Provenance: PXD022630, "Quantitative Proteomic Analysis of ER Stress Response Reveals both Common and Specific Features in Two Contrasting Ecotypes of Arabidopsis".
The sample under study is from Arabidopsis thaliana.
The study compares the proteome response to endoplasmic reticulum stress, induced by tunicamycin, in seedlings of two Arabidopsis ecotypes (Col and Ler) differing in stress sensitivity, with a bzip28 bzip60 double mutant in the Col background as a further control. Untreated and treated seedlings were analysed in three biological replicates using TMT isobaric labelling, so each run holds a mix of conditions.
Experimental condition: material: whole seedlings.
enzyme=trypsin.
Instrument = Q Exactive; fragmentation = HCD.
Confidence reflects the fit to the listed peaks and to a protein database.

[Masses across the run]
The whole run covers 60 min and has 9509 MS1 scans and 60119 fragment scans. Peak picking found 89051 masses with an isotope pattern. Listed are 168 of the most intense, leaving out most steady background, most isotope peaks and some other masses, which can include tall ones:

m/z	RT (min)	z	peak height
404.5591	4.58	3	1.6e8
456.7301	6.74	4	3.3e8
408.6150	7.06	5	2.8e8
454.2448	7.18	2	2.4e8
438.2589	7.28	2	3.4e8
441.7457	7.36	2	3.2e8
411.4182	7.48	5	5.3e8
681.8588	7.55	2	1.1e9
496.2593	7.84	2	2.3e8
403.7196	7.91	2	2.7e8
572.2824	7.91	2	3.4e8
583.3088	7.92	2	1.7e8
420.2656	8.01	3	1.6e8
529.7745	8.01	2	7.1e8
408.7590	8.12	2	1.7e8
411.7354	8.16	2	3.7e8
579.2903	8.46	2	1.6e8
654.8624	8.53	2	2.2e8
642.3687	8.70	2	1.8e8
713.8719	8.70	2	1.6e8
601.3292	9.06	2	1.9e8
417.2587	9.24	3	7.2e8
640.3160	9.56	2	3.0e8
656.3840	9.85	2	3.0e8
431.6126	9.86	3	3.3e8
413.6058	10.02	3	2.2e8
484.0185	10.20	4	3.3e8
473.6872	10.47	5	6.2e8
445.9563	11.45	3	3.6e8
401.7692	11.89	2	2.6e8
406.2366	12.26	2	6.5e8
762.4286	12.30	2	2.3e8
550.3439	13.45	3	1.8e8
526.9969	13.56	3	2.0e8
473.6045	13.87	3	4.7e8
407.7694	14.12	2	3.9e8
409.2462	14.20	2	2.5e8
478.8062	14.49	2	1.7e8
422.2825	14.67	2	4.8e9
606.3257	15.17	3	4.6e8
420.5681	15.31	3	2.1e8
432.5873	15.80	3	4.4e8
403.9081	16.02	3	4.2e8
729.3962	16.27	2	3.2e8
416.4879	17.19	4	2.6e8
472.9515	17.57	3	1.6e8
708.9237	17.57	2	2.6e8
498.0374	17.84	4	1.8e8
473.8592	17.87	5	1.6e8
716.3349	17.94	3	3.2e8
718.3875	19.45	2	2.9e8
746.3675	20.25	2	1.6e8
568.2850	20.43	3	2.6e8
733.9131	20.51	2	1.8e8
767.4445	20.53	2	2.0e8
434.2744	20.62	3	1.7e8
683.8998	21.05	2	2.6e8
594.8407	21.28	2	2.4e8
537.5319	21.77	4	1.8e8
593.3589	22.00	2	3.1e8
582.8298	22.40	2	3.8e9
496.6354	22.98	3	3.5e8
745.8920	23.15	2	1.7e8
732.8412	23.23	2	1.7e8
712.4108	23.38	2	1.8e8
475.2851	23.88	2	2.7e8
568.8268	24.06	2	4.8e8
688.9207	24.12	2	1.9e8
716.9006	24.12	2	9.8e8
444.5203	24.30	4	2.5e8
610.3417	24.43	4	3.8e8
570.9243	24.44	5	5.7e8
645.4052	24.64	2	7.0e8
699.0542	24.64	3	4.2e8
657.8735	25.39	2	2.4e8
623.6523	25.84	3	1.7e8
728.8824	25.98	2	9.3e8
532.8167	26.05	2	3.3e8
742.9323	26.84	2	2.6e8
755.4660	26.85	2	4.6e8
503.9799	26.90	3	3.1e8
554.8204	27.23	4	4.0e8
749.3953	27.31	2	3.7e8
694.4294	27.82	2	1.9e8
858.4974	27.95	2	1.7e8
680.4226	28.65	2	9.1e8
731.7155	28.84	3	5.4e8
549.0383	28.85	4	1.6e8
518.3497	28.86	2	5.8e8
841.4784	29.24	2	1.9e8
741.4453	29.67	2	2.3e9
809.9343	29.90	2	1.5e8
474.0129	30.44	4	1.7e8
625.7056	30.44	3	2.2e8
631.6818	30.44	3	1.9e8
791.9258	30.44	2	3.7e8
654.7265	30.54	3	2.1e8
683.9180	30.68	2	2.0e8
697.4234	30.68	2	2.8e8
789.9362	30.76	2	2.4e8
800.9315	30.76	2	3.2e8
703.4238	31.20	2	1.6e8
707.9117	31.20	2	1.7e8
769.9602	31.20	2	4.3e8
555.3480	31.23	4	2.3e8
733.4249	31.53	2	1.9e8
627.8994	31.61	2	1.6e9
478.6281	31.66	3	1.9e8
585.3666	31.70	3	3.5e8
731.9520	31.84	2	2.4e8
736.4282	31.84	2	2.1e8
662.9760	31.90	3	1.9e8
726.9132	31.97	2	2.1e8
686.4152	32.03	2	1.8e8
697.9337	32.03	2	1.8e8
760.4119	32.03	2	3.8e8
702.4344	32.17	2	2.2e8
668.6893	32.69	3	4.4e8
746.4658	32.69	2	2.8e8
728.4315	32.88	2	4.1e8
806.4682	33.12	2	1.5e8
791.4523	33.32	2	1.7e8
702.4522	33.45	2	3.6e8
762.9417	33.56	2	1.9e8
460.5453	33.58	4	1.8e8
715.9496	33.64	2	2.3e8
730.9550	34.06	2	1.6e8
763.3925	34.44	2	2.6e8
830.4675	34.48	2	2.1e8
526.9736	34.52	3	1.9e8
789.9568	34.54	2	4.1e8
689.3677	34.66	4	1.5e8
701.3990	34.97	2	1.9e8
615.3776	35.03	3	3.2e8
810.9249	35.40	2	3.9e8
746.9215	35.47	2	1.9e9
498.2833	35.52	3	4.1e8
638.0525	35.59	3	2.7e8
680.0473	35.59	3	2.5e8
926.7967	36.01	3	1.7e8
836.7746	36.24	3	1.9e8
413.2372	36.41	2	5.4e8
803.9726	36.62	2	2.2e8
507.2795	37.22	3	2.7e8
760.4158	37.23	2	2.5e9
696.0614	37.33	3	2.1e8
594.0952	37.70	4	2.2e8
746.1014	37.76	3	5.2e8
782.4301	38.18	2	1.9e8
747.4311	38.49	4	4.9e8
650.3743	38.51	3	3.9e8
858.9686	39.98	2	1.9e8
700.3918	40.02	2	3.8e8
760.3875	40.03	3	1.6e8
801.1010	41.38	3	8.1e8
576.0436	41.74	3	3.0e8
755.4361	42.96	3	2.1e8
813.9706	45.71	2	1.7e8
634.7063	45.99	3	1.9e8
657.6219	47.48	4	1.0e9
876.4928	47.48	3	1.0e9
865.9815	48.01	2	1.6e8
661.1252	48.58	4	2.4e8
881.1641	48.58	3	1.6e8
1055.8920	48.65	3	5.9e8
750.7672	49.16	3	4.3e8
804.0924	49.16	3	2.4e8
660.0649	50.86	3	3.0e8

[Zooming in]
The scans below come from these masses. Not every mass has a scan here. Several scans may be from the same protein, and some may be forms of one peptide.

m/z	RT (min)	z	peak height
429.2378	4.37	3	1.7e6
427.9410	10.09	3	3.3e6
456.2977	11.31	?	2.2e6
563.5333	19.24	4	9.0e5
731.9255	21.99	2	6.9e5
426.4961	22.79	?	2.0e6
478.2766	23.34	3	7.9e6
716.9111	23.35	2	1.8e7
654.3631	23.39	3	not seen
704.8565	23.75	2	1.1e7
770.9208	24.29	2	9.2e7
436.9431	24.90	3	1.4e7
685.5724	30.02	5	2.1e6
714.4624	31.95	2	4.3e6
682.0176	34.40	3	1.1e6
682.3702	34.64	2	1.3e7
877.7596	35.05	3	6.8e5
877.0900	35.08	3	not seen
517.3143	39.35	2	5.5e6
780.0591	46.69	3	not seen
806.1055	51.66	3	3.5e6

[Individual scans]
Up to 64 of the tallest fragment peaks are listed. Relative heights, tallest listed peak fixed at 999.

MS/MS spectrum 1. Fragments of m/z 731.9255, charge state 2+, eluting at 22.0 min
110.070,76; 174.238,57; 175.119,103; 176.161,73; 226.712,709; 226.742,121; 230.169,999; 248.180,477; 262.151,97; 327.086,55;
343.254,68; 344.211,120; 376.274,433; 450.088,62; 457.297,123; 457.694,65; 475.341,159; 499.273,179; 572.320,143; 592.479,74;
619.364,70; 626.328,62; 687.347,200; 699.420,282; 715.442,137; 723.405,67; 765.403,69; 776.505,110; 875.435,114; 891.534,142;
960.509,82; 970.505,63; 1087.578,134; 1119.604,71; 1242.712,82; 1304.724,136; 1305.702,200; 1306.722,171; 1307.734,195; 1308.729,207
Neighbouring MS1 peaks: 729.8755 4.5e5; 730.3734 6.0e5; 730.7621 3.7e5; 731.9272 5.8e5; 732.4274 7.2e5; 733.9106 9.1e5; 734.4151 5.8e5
Peptide: [+229.1629]-NLDDTSLVK[+229.1629] (0.99)
Matched peaks:
230.17	tag ion
376.27	y1
687.35	b4
475.34	y2
572.32	b3
891.53	y6
1087.58	b8
457.30	b2
344.21	b1
875.44	b6
776.51	y5
723.41	p-NH3(2+)
970.51	b7-H2O

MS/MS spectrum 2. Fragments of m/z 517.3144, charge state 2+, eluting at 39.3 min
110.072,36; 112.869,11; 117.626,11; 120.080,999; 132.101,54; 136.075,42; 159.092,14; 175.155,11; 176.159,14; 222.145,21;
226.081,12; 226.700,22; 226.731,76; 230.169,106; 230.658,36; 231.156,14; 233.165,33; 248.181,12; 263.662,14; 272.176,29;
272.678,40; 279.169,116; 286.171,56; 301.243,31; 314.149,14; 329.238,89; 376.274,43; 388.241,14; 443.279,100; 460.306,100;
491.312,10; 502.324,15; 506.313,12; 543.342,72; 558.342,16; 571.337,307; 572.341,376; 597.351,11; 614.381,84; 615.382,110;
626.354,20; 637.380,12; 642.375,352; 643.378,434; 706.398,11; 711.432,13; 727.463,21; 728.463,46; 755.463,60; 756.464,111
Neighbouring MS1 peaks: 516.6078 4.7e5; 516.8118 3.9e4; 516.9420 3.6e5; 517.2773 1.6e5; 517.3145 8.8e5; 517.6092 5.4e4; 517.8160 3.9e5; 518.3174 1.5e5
Peptide: [+229.1629]-VNQAIFL (0.99)
Matched peaks:
120.08	F immonium
642.38	b4
571.34	b3
279.17	y2
230.17	tag ion
443.28	b2
329.24	b1
614.38	a4
543.34	a3
755.46	b5
132.10	y1
301.24	a1
727.46	a5
314.15	internal-NQA

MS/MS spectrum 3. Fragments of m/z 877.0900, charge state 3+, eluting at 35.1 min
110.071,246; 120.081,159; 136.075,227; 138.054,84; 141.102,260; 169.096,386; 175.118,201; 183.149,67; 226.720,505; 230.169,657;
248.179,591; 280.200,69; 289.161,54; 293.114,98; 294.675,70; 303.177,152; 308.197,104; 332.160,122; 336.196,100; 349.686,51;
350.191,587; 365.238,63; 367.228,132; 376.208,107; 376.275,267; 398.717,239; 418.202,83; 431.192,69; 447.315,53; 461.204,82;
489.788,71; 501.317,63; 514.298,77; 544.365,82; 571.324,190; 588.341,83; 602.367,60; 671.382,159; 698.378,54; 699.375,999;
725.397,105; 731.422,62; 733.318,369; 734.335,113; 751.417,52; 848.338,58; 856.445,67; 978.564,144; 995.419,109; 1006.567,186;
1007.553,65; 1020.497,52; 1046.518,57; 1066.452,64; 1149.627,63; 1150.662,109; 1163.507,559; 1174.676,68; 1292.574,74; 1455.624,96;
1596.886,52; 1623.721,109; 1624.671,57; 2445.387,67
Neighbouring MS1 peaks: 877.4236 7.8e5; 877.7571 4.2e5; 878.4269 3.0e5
Peptide: [+229.1629]-HFGQPPLPAYEPAFDWENER (0.99)
Matched peaks:
699.38	b4
230.17	tag ion
350.19	b4(2+)
1163.51	y9
169.10	internal-PA
733.32	y5
141.10	internal-PA-CO
110.07	H immonium
398.72	b5(2+)
136.08	Y immonium
175.12	y1
571.32	b3
1006.57	b7
120.08	F immonium
671.38	a4
978.56	a7
367.23	b1
332.16	internal-PAY
1623.72	y13
995.42	y7
308.20	internal-PPL
293.11	internal-YE
1455.62	y11
418.20	y3
461.20	internal-PAYE
514.30	b2
1292.57	y10
431.19	internal-PAFD
1174.68	b9
1066.45	y8
848.34	y6

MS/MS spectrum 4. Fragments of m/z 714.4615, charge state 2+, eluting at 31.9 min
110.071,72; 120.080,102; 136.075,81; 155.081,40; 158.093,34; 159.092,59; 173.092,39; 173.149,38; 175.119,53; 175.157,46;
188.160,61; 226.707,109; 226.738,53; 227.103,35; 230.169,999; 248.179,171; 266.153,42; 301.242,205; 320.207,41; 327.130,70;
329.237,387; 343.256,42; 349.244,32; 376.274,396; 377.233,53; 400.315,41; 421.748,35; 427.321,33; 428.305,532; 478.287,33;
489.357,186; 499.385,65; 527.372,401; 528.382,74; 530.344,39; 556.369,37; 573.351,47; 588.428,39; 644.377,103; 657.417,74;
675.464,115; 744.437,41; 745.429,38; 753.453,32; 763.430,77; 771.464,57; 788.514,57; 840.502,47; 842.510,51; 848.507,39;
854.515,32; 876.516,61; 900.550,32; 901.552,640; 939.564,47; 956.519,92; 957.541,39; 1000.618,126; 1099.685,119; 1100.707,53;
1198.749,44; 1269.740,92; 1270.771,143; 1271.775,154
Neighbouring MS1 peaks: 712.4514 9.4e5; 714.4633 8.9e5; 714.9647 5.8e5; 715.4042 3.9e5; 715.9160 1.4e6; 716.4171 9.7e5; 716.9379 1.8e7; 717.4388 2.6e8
Peptide: [+229.1629]-VVVPESVLK[+229.1629] (0.99)
Matched peaks:
230.17	tag ion
901.55	y6
428.31	b2
527.37	b3
376.27	y1
329.24	b1
301.24	a1
489.36	y2
1000.62	y7
1099.69	y8
528.38	b3 isotope
939.56	b7
840.50	b6
588.43	y3
227.10	internal-PE

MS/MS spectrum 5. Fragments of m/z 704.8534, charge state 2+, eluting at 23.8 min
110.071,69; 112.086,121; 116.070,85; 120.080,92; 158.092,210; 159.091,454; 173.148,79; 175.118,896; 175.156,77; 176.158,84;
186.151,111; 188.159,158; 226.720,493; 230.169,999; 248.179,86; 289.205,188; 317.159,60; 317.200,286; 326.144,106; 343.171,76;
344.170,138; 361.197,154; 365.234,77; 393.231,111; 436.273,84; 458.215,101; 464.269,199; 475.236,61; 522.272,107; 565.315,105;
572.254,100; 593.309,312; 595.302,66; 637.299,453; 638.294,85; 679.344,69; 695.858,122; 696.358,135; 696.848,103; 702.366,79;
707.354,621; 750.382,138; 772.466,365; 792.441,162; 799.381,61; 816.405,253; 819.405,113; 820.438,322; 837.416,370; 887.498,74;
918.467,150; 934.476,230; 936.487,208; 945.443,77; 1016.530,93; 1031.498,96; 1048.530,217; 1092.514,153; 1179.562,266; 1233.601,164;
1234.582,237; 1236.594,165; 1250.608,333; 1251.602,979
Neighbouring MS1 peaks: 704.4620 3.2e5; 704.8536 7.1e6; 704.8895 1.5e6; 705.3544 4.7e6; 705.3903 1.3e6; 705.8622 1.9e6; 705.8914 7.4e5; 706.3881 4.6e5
Peptide: [+229.1629]-SFENLNNWR (0.90)
Matched peaks:
230.17	tag ion
175.12	y1
707.35	b4
159.09	W immonium
820.44	b5
593.31	b3
317.20	b1
816.41	y6
1234.58	b8
934.48	b6
1048.53	b7
158.09	y1-NH3
464.27	b2
289.21	a1
792.44	a5
361.20	y2
1092.51	y8
344.17	y2-NH3
696.36	p-NH3(2+)
695.86	p-H2O(2+)
112.09	R-NH3 immonium
565.32	a3
696.85	p-NH3(2+) isotope
458.22	y3-NH3
572.25	y4-NH3
1031.50	b7-NH3
120.08	F immonium
436.27	a2
702.37	y5
945.44	y7
343.17	y5-NH3(2+)
475.24	y3
799.38	y6-NH3

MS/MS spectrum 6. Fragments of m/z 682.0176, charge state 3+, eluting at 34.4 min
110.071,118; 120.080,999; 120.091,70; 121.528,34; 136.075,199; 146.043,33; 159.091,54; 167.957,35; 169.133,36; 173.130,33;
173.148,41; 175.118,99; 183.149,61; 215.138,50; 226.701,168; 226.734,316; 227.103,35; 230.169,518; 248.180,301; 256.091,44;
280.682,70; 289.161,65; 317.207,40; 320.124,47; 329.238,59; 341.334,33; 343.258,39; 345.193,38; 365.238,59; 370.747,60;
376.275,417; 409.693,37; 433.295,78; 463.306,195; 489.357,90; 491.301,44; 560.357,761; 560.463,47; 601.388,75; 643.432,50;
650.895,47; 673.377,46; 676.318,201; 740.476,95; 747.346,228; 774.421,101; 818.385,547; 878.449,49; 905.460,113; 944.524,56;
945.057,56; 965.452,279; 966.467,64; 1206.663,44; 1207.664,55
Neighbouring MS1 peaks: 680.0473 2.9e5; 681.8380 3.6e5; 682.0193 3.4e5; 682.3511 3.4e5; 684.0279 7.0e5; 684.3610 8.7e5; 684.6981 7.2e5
Peptide: [+229.1629]-MAEDAAFFGDTVPSK[+229.1629] (0.99)
Matched peaks:
120.08	F immonium
560.36	y3
818.39	b6
230.17	tag ion
376.28	y1
965.45	b7
747.35	b5
676.32	b4
463.31	y2
280.68	y3(2+)
966.47	b7 isotope
320.12	internal-FGD

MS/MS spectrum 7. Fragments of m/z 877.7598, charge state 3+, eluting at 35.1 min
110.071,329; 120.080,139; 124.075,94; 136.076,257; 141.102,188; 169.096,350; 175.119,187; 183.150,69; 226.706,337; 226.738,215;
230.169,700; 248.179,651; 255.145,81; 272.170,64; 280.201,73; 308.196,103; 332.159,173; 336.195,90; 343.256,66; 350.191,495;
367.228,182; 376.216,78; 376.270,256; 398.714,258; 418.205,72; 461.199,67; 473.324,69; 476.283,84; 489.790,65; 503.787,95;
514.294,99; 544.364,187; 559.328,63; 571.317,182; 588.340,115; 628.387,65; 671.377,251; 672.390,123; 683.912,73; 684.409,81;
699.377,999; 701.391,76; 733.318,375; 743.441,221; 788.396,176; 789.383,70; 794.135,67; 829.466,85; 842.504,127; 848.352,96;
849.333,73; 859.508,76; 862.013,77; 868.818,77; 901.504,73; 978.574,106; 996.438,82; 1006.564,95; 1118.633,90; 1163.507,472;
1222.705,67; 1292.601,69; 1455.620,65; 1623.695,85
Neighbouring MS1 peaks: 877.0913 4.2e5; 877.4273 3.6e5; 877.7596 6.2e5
Peptide: [+229.1629]-HFGQPPLPAYEPAFDWENER with an M+2 precursor (0.99)
Matched peaks:
699.38	b4
230.17	tag ion
350.19	b4(2+)
1163.51	y9
733.32	y5
169.10	internal-PA
110.07	H immonium
398.71	b5(2+)
136.08	Y immonium
671.38	a4
141.10	internal-PA-CO
175.12	y1
367.23	b1
571.32	b3
332.16	internal-PAY
120.08	F immonium
672.39	a4 isotope
978.57	a7
308.20	internal-PPL
514.29	b2
848.35	y6
1006.56	b7
503.79	b7(2+)
1623.70	y13
476.28	internal-PPLPA
418.21	y3
461.20	internal-PAYE
1455.62	y11

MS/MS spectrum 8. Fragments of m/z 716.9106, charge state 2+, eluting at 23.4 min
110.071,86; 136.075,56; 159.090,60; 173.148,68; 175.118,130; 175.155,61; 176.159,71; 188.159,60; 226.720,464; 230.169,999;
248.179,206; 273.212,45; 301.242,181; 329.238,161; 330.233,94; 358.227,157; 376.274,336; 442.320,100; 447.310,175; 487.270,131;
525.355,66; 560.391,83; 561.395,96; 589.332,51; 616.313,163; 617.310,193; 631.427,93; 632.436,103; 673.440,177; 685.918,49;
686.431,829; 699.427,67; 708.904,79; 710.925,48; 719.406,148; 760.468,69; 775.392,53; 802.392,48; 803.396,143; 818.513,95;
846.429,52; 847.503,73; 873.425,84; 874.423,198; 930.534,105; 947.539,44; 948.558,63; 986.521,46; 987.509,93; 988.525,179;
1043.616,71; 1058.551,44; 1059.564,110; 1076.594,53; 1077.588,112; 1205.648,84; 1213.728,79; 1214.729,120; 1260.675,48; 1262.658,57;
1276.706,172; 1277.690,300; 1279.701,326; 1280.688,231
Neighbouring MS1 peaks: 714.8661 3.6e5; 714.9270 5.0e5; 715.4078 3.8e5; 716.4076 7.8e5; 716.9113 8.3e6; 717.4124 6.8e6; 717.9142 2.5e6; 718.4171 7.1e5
Peptide: [+229.1629]-QEEWALAK[+229.1629] (0.99)
Matched peaks:
230.17	tag ion
376.27	y1
447.31	y2
616.31	b3
358.23	b1
487.27	b2
330.23	a1
631.43	y4
873.43	b5
560.39	y3
159.09	W immonium
802.39	b4
986.52	b6
1058.55	y7-NH3

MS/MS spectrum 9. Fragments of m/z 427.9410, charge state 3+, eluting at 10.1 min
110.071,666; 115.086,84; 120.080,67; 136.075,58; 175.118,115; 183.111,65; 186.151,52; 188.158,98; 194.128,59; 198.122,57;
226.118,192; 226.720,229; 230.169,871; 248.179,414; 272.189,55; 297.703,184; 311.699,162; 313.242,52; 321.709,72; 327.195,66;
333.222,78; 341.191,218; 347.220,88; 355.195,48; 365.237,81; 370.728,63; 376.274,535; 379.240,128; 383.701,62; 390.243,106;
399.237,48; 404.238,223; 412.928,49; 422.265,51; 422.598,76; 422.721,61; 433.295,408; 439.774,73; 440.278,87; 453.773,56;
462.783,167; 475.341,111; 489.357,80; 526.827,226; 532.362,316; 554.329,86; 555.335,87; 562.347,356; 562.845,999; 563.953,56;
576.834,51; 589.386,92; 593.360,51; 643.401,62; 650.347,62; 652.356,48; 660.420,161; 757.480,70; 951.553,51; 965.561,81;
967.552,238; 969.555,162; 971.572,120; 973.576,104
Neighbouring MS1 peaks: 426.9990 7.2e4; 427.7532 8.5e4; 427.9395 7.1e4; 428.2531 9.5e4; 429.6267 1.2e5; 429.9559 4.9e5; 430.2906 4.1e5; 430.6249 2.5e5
Peptide: [+229.1629]-HVRANVK[+229.1629] (0.99)
Matched peaks:
230.17	tag ion
110.07	H immonium
376.27	y1
404.24	b5(2+)
311.70	b3(2+)
660.42	y4
475.34	y2
589.39	y3
347.22	b4(2+)
422.60	p-NH3(3+) isotope
643.40	y4-NH3
453.77	b6(2+)
422.27	p-NH3(3+)

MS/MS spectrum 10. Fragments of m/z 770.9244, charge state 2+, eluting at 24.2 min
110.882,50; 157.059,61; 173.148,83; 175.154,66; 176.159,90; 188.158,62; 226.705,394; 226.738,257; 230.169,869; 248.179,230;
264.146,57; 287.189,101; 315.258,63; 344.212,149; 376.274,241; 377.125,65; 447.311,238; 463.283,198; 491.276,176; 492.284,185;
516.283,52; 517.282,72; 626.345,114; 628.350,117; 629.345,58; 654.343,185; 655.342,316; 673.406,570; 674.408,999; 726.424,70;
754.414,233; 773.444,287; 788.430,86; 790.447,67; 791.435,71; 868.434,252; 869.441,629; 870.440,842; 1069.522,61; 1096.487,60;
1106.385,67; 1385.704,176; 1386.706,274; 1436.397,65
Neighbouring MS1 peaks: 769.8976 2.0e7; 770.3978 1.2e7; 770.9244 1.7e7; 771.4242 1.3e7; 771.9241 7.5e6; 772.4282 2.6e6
Peptide: [+229.1629]-GGFYVDPEAK[+229.1629] (0.99)
Matched peaks:
230.17	tag ion
673.41	y4
868.43	b6
376.27	y1
447.31	y2
463.28	a3
654.34	b4
491.28	b3
344.21	b2
626.35	a4
287.19	b1
788.43	y5

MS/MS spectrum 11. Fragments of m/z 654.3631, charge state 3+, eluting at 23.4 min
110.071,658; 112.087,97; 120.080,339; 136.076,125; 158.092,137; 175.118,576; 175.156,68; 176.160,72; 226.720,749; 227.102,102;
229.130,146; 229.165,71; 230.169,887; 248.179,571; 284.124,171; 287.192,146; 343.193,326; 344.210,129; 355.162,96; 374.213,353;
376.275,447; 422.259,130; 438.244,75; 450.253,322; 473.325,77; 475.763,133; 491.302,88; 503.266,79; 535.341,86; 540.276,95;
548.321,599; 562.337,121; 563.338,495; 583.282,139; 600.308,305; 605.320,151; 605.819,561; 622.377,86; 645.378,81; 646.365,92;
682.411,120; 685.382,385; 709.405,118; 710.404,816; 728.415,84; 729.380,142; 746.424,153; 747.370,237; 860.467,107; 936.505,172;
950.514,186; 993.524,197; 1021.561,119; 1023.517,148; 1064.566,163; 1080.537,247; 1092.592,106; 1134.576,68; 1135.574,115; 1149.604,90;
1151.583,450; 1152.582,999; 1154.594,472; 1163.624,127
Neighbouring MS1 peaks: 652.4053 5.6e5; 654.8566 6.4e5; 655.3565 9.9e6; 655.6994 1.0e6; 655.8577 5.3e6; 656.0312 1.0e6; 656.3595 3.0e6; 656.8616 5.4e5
Peptide: [+229.1629]-NLTSTFGAAAIHGDK[+229.1629] (0.99)
Matched peaks:
230.17	tag ion
110.07	H immonium
548.32	y3
376.28	y1
685.38	y4
120.08	F immonium
343.19	y4(2+)
950.51	b7
746.42	b5
344.21	b1
1163.62	b10
1021.56	b8
1092.59	b9
491.30	y2
728.42	b5-H2O
645.38	b4
Probable co-eluting peptide: [+229.1629]-GYLFPEGAAR (2+, m/z 655.36): y1 175.12, y4 374.21, b2 450.25, b3 563.34, y6 600.31, b4 710.40, y7 747.37, y8 860.47, b6 936.51, b7 993.52, y9 1023.52, b8 1064.57

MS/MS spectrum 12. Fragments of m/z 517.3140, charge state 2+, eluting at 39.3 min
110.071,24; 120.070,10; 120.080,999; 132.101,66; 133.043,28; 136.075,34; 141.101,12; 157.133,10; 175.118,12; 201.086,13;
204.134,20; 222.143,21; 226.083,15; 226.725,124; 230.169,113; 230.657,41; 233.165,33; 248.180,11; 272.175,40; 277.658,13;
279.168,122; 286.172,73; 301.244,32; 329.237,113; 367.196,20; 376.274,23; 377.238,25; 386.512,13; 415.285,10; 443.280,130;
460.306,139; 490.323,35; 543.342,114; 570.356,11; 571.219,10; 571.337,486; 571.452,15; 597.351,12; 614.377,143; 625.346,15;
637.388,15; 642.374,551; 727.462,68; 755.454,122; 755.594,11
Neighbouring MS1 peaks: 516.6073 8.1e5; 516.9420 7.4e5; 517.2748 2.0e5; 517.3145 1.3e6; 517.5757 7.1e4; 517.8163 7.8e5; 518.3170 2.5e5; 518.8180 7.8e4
The same precursor as scan 2 and at about the same time. Shared peaks include scan 2's b1, b2, b3, b4, b5, y1 and y2.
Peptide: [+229.1629]-VNQAIFL (0.99)
Matched peaks:
120.08	F immonium
642.37	b4
571.34	b3
614.38	a4
443.28	b2
755.45	b5
279.17	y2
543.34	a3
230.17	tag ion
329.24	b1
727.46	a5
132.10	y1
301.24	a1
625.35	b4-NH3
415.29	a2

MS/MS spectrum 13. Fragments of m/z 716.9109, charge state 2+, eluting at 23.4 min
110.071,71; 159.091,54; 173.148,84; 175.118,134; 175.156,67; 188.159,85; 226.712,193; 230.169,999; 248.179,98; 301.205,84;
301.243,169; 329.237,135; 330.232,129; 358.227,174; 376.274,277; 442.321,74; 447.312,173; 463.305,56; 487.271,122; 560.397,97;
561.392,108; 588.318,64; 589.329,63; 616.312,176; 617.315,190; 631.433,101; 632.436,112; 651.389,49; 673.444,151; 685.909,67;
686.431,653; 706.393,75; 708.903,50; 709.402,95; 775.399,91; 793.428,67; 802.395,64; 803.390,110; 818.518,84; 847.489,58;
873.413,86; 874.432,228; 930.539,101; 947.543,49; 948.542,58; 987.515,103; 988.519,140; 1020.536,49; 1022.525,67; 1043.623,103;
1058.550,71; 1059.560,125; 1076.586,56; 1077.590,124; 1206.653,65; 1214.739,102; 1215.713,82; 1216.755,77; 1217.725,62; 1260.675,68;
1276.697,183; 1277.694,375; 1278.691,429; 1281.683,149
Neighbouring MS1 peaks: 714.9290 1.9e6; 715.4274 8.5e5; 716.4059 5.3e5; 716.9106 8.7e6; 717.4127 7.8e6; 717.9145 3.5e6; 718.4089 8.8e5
Same precursor as scan 8 and at about the same time. The peaks in common include scan 8's b1, b2, b3, b4, y1, y2, y3 and y4.
Peptide: [+229.1629]-QEEWALAK[+229.1629] (0.99)
Matched peaks:
230.17	tag ion
376.27	y1
616.31	b3
358.23	b1
447.31	y2
330.23	a1
487.27	b2
631.43	y4
560.40	y3
588.32	a3
802.40	b4
159.09	W immonium

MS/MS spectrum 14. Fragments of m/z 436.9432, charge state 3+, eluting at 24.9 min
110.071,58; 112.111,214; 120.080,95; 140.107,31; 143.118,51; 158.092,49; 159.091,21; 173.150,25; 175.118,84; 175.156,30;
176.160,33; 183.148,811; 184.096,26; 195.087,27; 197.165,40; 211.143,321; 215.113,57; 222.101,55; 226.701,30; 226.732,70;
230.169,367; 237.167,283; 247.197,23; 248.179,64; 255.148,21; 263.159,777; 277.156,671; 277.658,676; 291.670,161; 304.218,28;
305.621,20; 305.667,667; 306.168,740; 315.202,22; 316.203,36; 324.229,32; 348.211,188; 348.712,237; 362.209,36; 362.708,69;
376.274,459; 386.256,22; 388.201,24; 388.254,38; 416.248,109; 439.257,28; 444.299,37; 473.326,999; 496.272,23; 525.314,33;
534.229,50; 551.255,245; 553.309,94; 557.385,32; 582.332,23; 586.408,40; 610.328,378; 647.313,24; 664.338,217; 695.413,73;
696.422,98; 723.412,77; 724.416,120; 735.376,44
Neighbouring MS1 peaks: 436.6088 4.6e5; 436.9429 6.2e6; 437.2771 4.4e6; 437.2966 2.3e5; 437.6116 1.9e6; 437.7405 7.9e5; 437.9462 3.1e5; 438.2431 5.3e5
Peptide: [+229.1629]-WHGLLPK[+229.1629] (0.99)
Matched peaks:
473.33	y2
277.16	b2(2+)
305.67	b3(2+)
376.27	y1
610.33	b3
230.17	tag ion
237.17	y2(2+)
416.25	b1
553.31	b2
723.41	b4
695.41	a4
110.07	H immonium
586.41	y3
388.25	a1
362.21	b4(2+)
525.31	a2
324.23	internal-LLP
582.33	a3
159.09	W immonium

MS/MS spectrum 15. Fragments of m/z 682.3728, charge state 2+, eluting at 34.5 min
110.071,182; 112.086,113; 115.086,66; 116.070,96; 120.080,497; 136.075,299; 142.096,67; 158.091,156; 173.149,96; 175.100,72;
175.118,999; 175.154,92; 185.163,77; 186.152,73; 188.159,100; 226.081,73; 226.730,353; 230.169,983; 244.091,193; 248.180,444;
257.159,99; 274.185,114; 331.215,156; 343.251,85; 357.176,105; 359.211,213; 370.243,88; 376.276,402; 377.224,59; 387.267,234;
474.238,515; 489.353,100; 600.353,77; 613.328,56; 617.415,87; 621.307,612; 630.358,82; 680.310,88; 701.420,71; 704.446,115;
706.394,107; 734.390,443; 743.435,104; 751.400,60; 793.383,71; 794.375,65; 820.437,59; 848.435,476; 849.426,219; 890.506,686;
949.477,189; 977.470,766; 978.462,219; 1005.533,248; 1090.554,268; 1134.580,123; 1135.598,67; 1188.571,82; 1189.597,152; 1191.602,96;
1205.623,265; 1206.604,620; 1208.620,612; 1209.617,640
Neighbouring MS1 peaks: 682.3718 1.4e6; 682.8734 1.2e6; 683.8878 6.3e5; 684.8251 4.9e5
Peptide: [+229.1629]-EN[+0.9840]FINELVR (0.99)
Matched peaks:
175.12	y1
230.17	tag ion
977.47	b6
890.51	y7
621.31	b3
474.24	b2
120.08	F immonium
848.44	b5
734.39	b4
1090.55	b7
1005.53	y8
387.27	y3
849.43	b5 isotope
978.46	b6 isotope
359.21	b1
244.09	internal-NE
949.48	a6
331.22	a1
158.09	y1-NH3
274.19	y2
112.09	R-NH3 immonium
706.39	a4
357.18	internal-INE
743.44	y6
257.16	y2-NH3
370.24	y3-NH3
630.36	y5
226.08	internal-NE-H2O
820.44	a5
613.33	y5-NH3

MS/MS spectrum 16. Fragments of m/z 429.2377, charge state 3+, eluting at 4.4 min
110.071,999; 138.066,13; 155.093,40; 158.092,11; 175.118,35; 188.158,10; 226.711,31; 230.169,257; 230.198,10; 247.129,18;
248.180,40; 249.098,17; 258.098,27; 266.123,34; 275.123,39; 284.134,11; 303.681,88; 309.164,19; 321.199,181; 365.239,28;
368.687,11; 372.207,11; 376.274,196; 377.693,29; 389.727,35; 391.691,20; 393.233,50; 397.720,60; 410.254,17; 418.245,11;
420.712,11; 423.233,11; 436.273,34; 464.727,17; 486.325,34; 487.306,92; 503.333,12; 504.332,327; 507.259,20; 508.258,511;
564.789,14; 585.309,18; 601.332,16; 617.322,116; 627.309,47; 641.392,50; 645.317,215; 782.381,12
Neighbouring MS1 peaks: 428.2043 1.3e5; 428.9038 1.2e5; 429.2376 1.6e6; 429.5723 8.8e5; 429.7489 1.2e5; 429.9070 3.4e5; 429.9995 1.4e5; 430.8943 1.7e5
Peptide: no reliable match

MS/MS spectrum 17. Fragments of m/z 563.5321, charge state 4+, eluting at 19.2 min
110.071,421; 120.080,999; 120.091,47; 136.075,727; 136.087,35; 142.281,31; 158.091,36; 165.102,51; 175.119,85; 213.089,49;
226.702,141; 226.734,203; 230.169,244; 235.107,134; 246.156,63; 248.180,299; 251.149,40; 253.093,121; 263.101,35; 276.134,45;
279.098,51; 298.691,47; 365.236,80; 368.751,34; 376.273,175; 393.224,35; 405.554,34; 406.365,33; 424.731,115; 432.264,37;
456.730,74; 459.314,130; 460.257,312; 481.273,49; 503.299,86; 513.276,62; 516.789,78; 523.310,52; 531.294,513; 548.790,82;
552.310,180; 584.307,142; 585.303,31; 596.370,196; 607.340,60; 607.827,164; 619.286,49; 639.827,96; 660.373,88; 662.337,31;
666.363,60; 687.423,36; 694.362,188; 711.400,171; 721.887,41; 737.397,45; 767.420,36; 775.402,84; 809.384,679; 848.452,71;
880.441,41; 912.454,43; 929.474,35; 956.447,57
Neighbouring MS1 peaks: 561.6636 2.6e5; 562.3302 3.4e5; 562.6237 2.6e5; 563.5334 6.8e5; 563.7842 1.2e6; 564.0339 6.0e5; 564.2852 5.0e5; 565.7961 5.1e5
Peptide: [+229.1629]-TEAYDFQAALHDHM[+15.9949]K[+229.1629] (0.99)
Matched peaks:
120.08	F immonium
136.08	Y immonium
809.38	b5
531.29	b3
110.07	H immonium
460.26	b2
230.17	tag ion
596.37	y3-CH4SO
694.36	b4
552.31	y8-CH4SO(2+)
376.27	y1
711.40	y4-CH4SO
584.31	y8(2+)
235.11	internal-AY
459.31	y2-CH4SO
253.09	internal-HD
424.73	y5-CH4SO(2+)
639.83	y9-NH3(2+)
660.37	y3
503.30	a3
775.40	y4
548.79	y7(2+)
516.79	y7-CH4SO(2+)
456.73	y5(2+)
848.45	y5-CH4SO
513.28	y6(2+)
666.36	a4
956.45	b6
523.31	y2
279.10	internal-YD
481.27	y6-CH4SO(2+)
276.13	internal-FQ
912.45	y5
721.89	y10(2+)
251.15	internal-LH
432.26	a2
393.22	internal-AALH
263.10	internal-DF

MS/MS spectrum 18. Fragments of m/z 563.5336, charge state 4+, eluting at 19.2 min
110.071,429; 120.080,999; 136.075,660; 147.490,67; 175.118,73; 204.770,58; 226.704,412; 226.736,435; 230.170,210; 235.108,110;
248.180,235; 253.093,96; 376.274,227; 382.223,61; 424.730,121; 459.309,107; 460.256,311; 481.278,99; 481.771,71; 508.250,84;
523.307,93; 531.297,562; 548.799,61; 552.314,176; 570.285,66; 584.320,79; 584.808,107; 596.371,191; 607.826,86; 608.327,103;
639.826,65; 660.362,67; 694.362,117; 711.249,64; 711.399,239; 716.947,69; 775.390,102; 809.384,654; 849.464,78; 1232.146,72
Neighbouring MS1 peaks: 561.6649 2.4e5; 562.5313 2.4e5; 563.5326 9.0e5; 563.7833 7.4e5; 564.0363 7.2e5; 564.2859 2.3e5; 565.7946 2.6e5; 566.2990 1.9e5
Same precursor as scan 17 and at about the same time. The peaks in common include that scan's b4, b5, y1, y2, y3, y4, y7(2+) and y8(2+).
Peptide: [+229.1629]-TEAYDFQAALHDHM[+15.9949]K[+229.1629] (0.99)
Matched peaks:
120.08	F immonium
136.08	Y immonium
809.38	b5
531.30	b3
110.07	H immonium
460.26	b2
711.40	y4-CH4SO
376.27	y1
230.17	tag ion
596.37	y3-CH4SO
552.31	y8-CH4SO(2+)
694.36	b4
235.11	internal-AY
459.31	y2-CH4SO
775.39	y4
253.09	internal-HD
523.31	y2
584.32	y8(2+)
660.36	y3
639.83	y9-NH3(2+)
548.80	y7(2+)

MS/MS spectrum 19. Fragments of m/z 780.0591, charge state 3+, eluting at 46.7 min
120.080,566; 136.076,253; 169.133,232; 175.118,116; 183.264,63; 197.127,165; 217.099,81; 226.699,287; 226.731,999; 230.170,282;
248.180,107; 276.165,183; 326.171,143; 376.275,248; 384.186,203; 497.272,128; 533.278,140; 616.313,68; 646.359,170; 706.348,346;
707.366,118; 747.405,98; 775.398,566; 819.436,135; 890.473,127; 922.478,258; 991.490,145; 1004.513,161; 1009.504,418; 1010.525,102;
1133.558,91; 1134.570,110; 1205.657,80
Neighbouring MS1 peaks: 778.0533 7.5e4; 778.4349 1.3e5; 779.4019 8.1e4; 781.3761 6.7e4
Peptide: [+229.1629]-SESLEFSPVENAIGMIETR (0.99)
Matched peaks:
120.08	F immonium
775.40	b5
1009.50	b7
706.35	y6
230.17	tag ion
922.48	b6
169.13	internal-PV-CO
276.17	y2
646.36	b4
197.13	internal-PV
1004.51	y9
991.49	b7-H2O
326.17	internal-PVE
533.28	b3
819.44	y7
890.47	y8
175.12	y1
1134.57	y10 isotope
1010.53	b7 isotope
747.41	a5
1133.56	y10

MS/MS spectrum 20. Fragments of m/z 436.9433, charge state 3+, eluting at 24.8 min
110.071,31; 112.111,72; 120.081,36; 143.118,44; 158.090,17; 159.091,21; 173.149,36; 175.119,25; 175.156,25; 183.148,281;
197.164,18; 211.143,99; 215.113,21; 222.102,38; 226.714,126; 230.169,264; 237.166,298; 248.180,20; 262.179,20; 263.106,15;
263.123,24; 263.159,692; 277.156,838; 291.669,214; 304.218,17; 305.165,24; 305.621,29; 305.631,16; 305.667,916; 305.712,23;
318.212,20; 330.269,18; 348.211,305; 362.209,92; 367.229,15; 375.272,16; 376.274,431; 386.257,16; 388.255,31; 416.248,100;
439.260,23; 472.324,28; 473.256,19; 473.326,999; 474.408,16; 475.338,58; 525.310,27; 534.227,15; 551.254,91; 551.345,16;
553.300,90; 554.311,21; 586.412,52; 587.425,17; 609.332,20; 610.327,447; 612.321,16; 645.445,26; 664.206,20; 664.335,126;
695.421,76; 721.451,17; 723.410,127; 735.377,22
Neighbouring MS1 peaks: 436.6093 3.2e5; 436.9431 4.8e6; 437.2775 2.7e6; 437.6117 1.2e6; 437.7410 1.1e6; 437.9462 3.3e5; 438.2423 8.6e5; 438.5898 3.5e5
The same precursor as scan 14 and at about the same time. The peaks in common include scan 14's b3, b3(2+), b4, b4(2+), y1, y2, y2(2+) and y3.
Peptide: [+229.1629]-WHGLLPK[+229.1629] (0.99)
Matched peaks:
473.33	y2
305.67	b3(2+)
277.16	b2(2+)
610.33	b3
376.27	y1
237.17	y2(2+)
183.15	internal-LP-CO
230.17	tag ion
723.41	b4
416.25	b1
211.14	internal-LP
362.21	b4(2+)
553.30	b2
695.42	a4
586.41	y3
110.07	H immonium
388.26	a1
525.31	a2
554.31	b2 isotope
159.09	W immonium
587.43	y3 isotope

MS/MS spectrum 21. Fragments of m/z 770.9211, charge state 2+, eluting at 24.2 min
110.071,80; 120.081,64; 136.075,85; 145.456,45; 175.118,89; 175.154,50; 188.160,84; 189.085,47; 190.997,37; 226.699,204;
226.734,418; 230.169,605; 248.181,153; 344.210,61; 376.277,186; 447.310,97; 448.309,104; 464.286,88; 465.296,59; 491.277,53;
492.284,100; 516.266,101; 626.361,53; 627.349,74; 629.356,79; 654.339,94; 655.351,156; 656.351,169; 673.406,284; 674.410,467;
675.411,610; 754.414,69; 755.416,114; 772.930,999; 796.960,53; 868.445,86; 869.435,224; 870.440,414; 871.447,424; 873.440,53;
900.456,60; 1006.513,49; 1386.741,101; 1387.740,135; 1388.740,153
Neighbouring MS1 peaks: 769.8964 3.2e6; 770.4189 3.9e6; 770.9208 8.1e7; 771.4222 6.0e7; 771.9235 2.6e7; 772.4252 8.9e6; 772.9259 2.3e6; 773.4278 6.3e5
Same precursor as scan 10 and at about the same time. Shared peaks include that scan's b2, b3, b4, b6, y1, y2 and y4.
Peptide: [+229.1629]-GGFYVDPEAK[+229.1629] (0.90)
Matched peaks:
230.17	tag ion
673.41	y4
376.28	y1
447.31	y2
654.34	b4
868.45	b6
136.08	Y immonium
120.08	F immonium
344.21	b2
491.28	b3

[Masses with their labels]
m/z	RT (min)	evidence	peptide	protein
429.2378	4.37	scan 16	unknown	-
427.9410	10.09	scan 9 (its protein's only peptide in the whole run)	[+229.1629]-HVRANVK[+229.1629]	ubiquitinyl hydrolase 1 (A0A5S9WXQ6) (rests on one peptide)
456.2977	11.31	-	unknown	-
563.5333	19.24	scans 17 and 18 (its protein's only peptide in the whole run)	[+229.1629]-TEAYDFQAALHDHM[+15.9949]K[+229.1629]	hypothetical protein (A0A384KZ18) (rests on one peptide)
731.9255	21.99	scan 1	[+229.1629]-NLDDTSLVK[+229.1629]	SPK1
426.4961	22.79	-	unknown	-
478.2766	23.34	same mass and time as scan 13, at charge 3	[+229.1629]-QEEWALAK[+229.1629]	RPL7C
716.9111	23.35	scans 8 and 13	[+229.1629]-QEEWALAK[+229.1629]	RPL7C
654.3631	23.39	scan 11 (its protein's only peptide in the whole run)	[+229.1629]-NLTSTFGAAAIHGDK[+229.1629]	RNA helicase (A0A178UKP6) (rests on one peptide)
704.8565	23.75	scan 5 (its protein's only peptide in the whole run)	[+229.1629]-SFENLNNWR	RABG3F (or a close relative) (rests on one peptide)
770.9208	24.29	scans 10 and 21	[+229.1629]-GGFYVDPEAK[+229.1629]	RPL7C (or a close relative)
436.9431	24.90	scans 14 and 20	[+229.1629]-WHGLLPK[+229.1629]	HXK1 (or a close relative)
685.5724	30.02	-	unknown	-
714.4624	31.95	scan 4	[+229.1629]-VVVPESVLK[+229.1629]	RPL7C (or a close relative)
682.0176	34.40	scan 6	[+229.1629]-MAEDAAFFGDTVPSK[+229.1629]	HXK1
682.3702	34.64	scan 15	[+229.1629]-EN[+0.9840]FINELVR	RPL7C (or a close relative)
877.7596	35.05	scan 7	[+229.1629]-HFGQPPLPAYEPAFDWENER with an M+2 precursor	SPK1
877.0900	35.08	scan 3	[+229.1629]-HFGQPPLPAYEPAFDWENER	SPK1
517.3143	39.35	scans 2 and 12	[+229.1629]-VNQAIFL	RPS5A (or a close relative)
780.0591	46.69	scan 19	[+229.1629]-SESLEFSPVENAIGMIETR	SPK1
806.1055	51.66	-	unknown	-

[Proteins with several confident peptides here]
- Scans 1, 3, 7 and 19: 3 peptides of Guanine nucleotide exchange factor SPIKE 1 (SPK1, Q8SAB7). These scans cover residues 112-131, 995-1003 and 1692-1710 of its 1830 residues.
- Scans 4, 8, 10, 13, 15 and 21: 4 peptides of Large ribosomal subunit protein uL30x (RPL7C, P60039). These scans cover residues 6-14, 19-26, 73-82 and 231-239 of its 242 residues. 3 of the peptides could also come from a close relative.
- Scans 6, 14 and 20: 2 peptides of Hexokinase-1 (HXK1, Q42525). These scans cover residues 269-275 and 334-348 of its 496 residues. 1 of the peptides could also come from a close relative.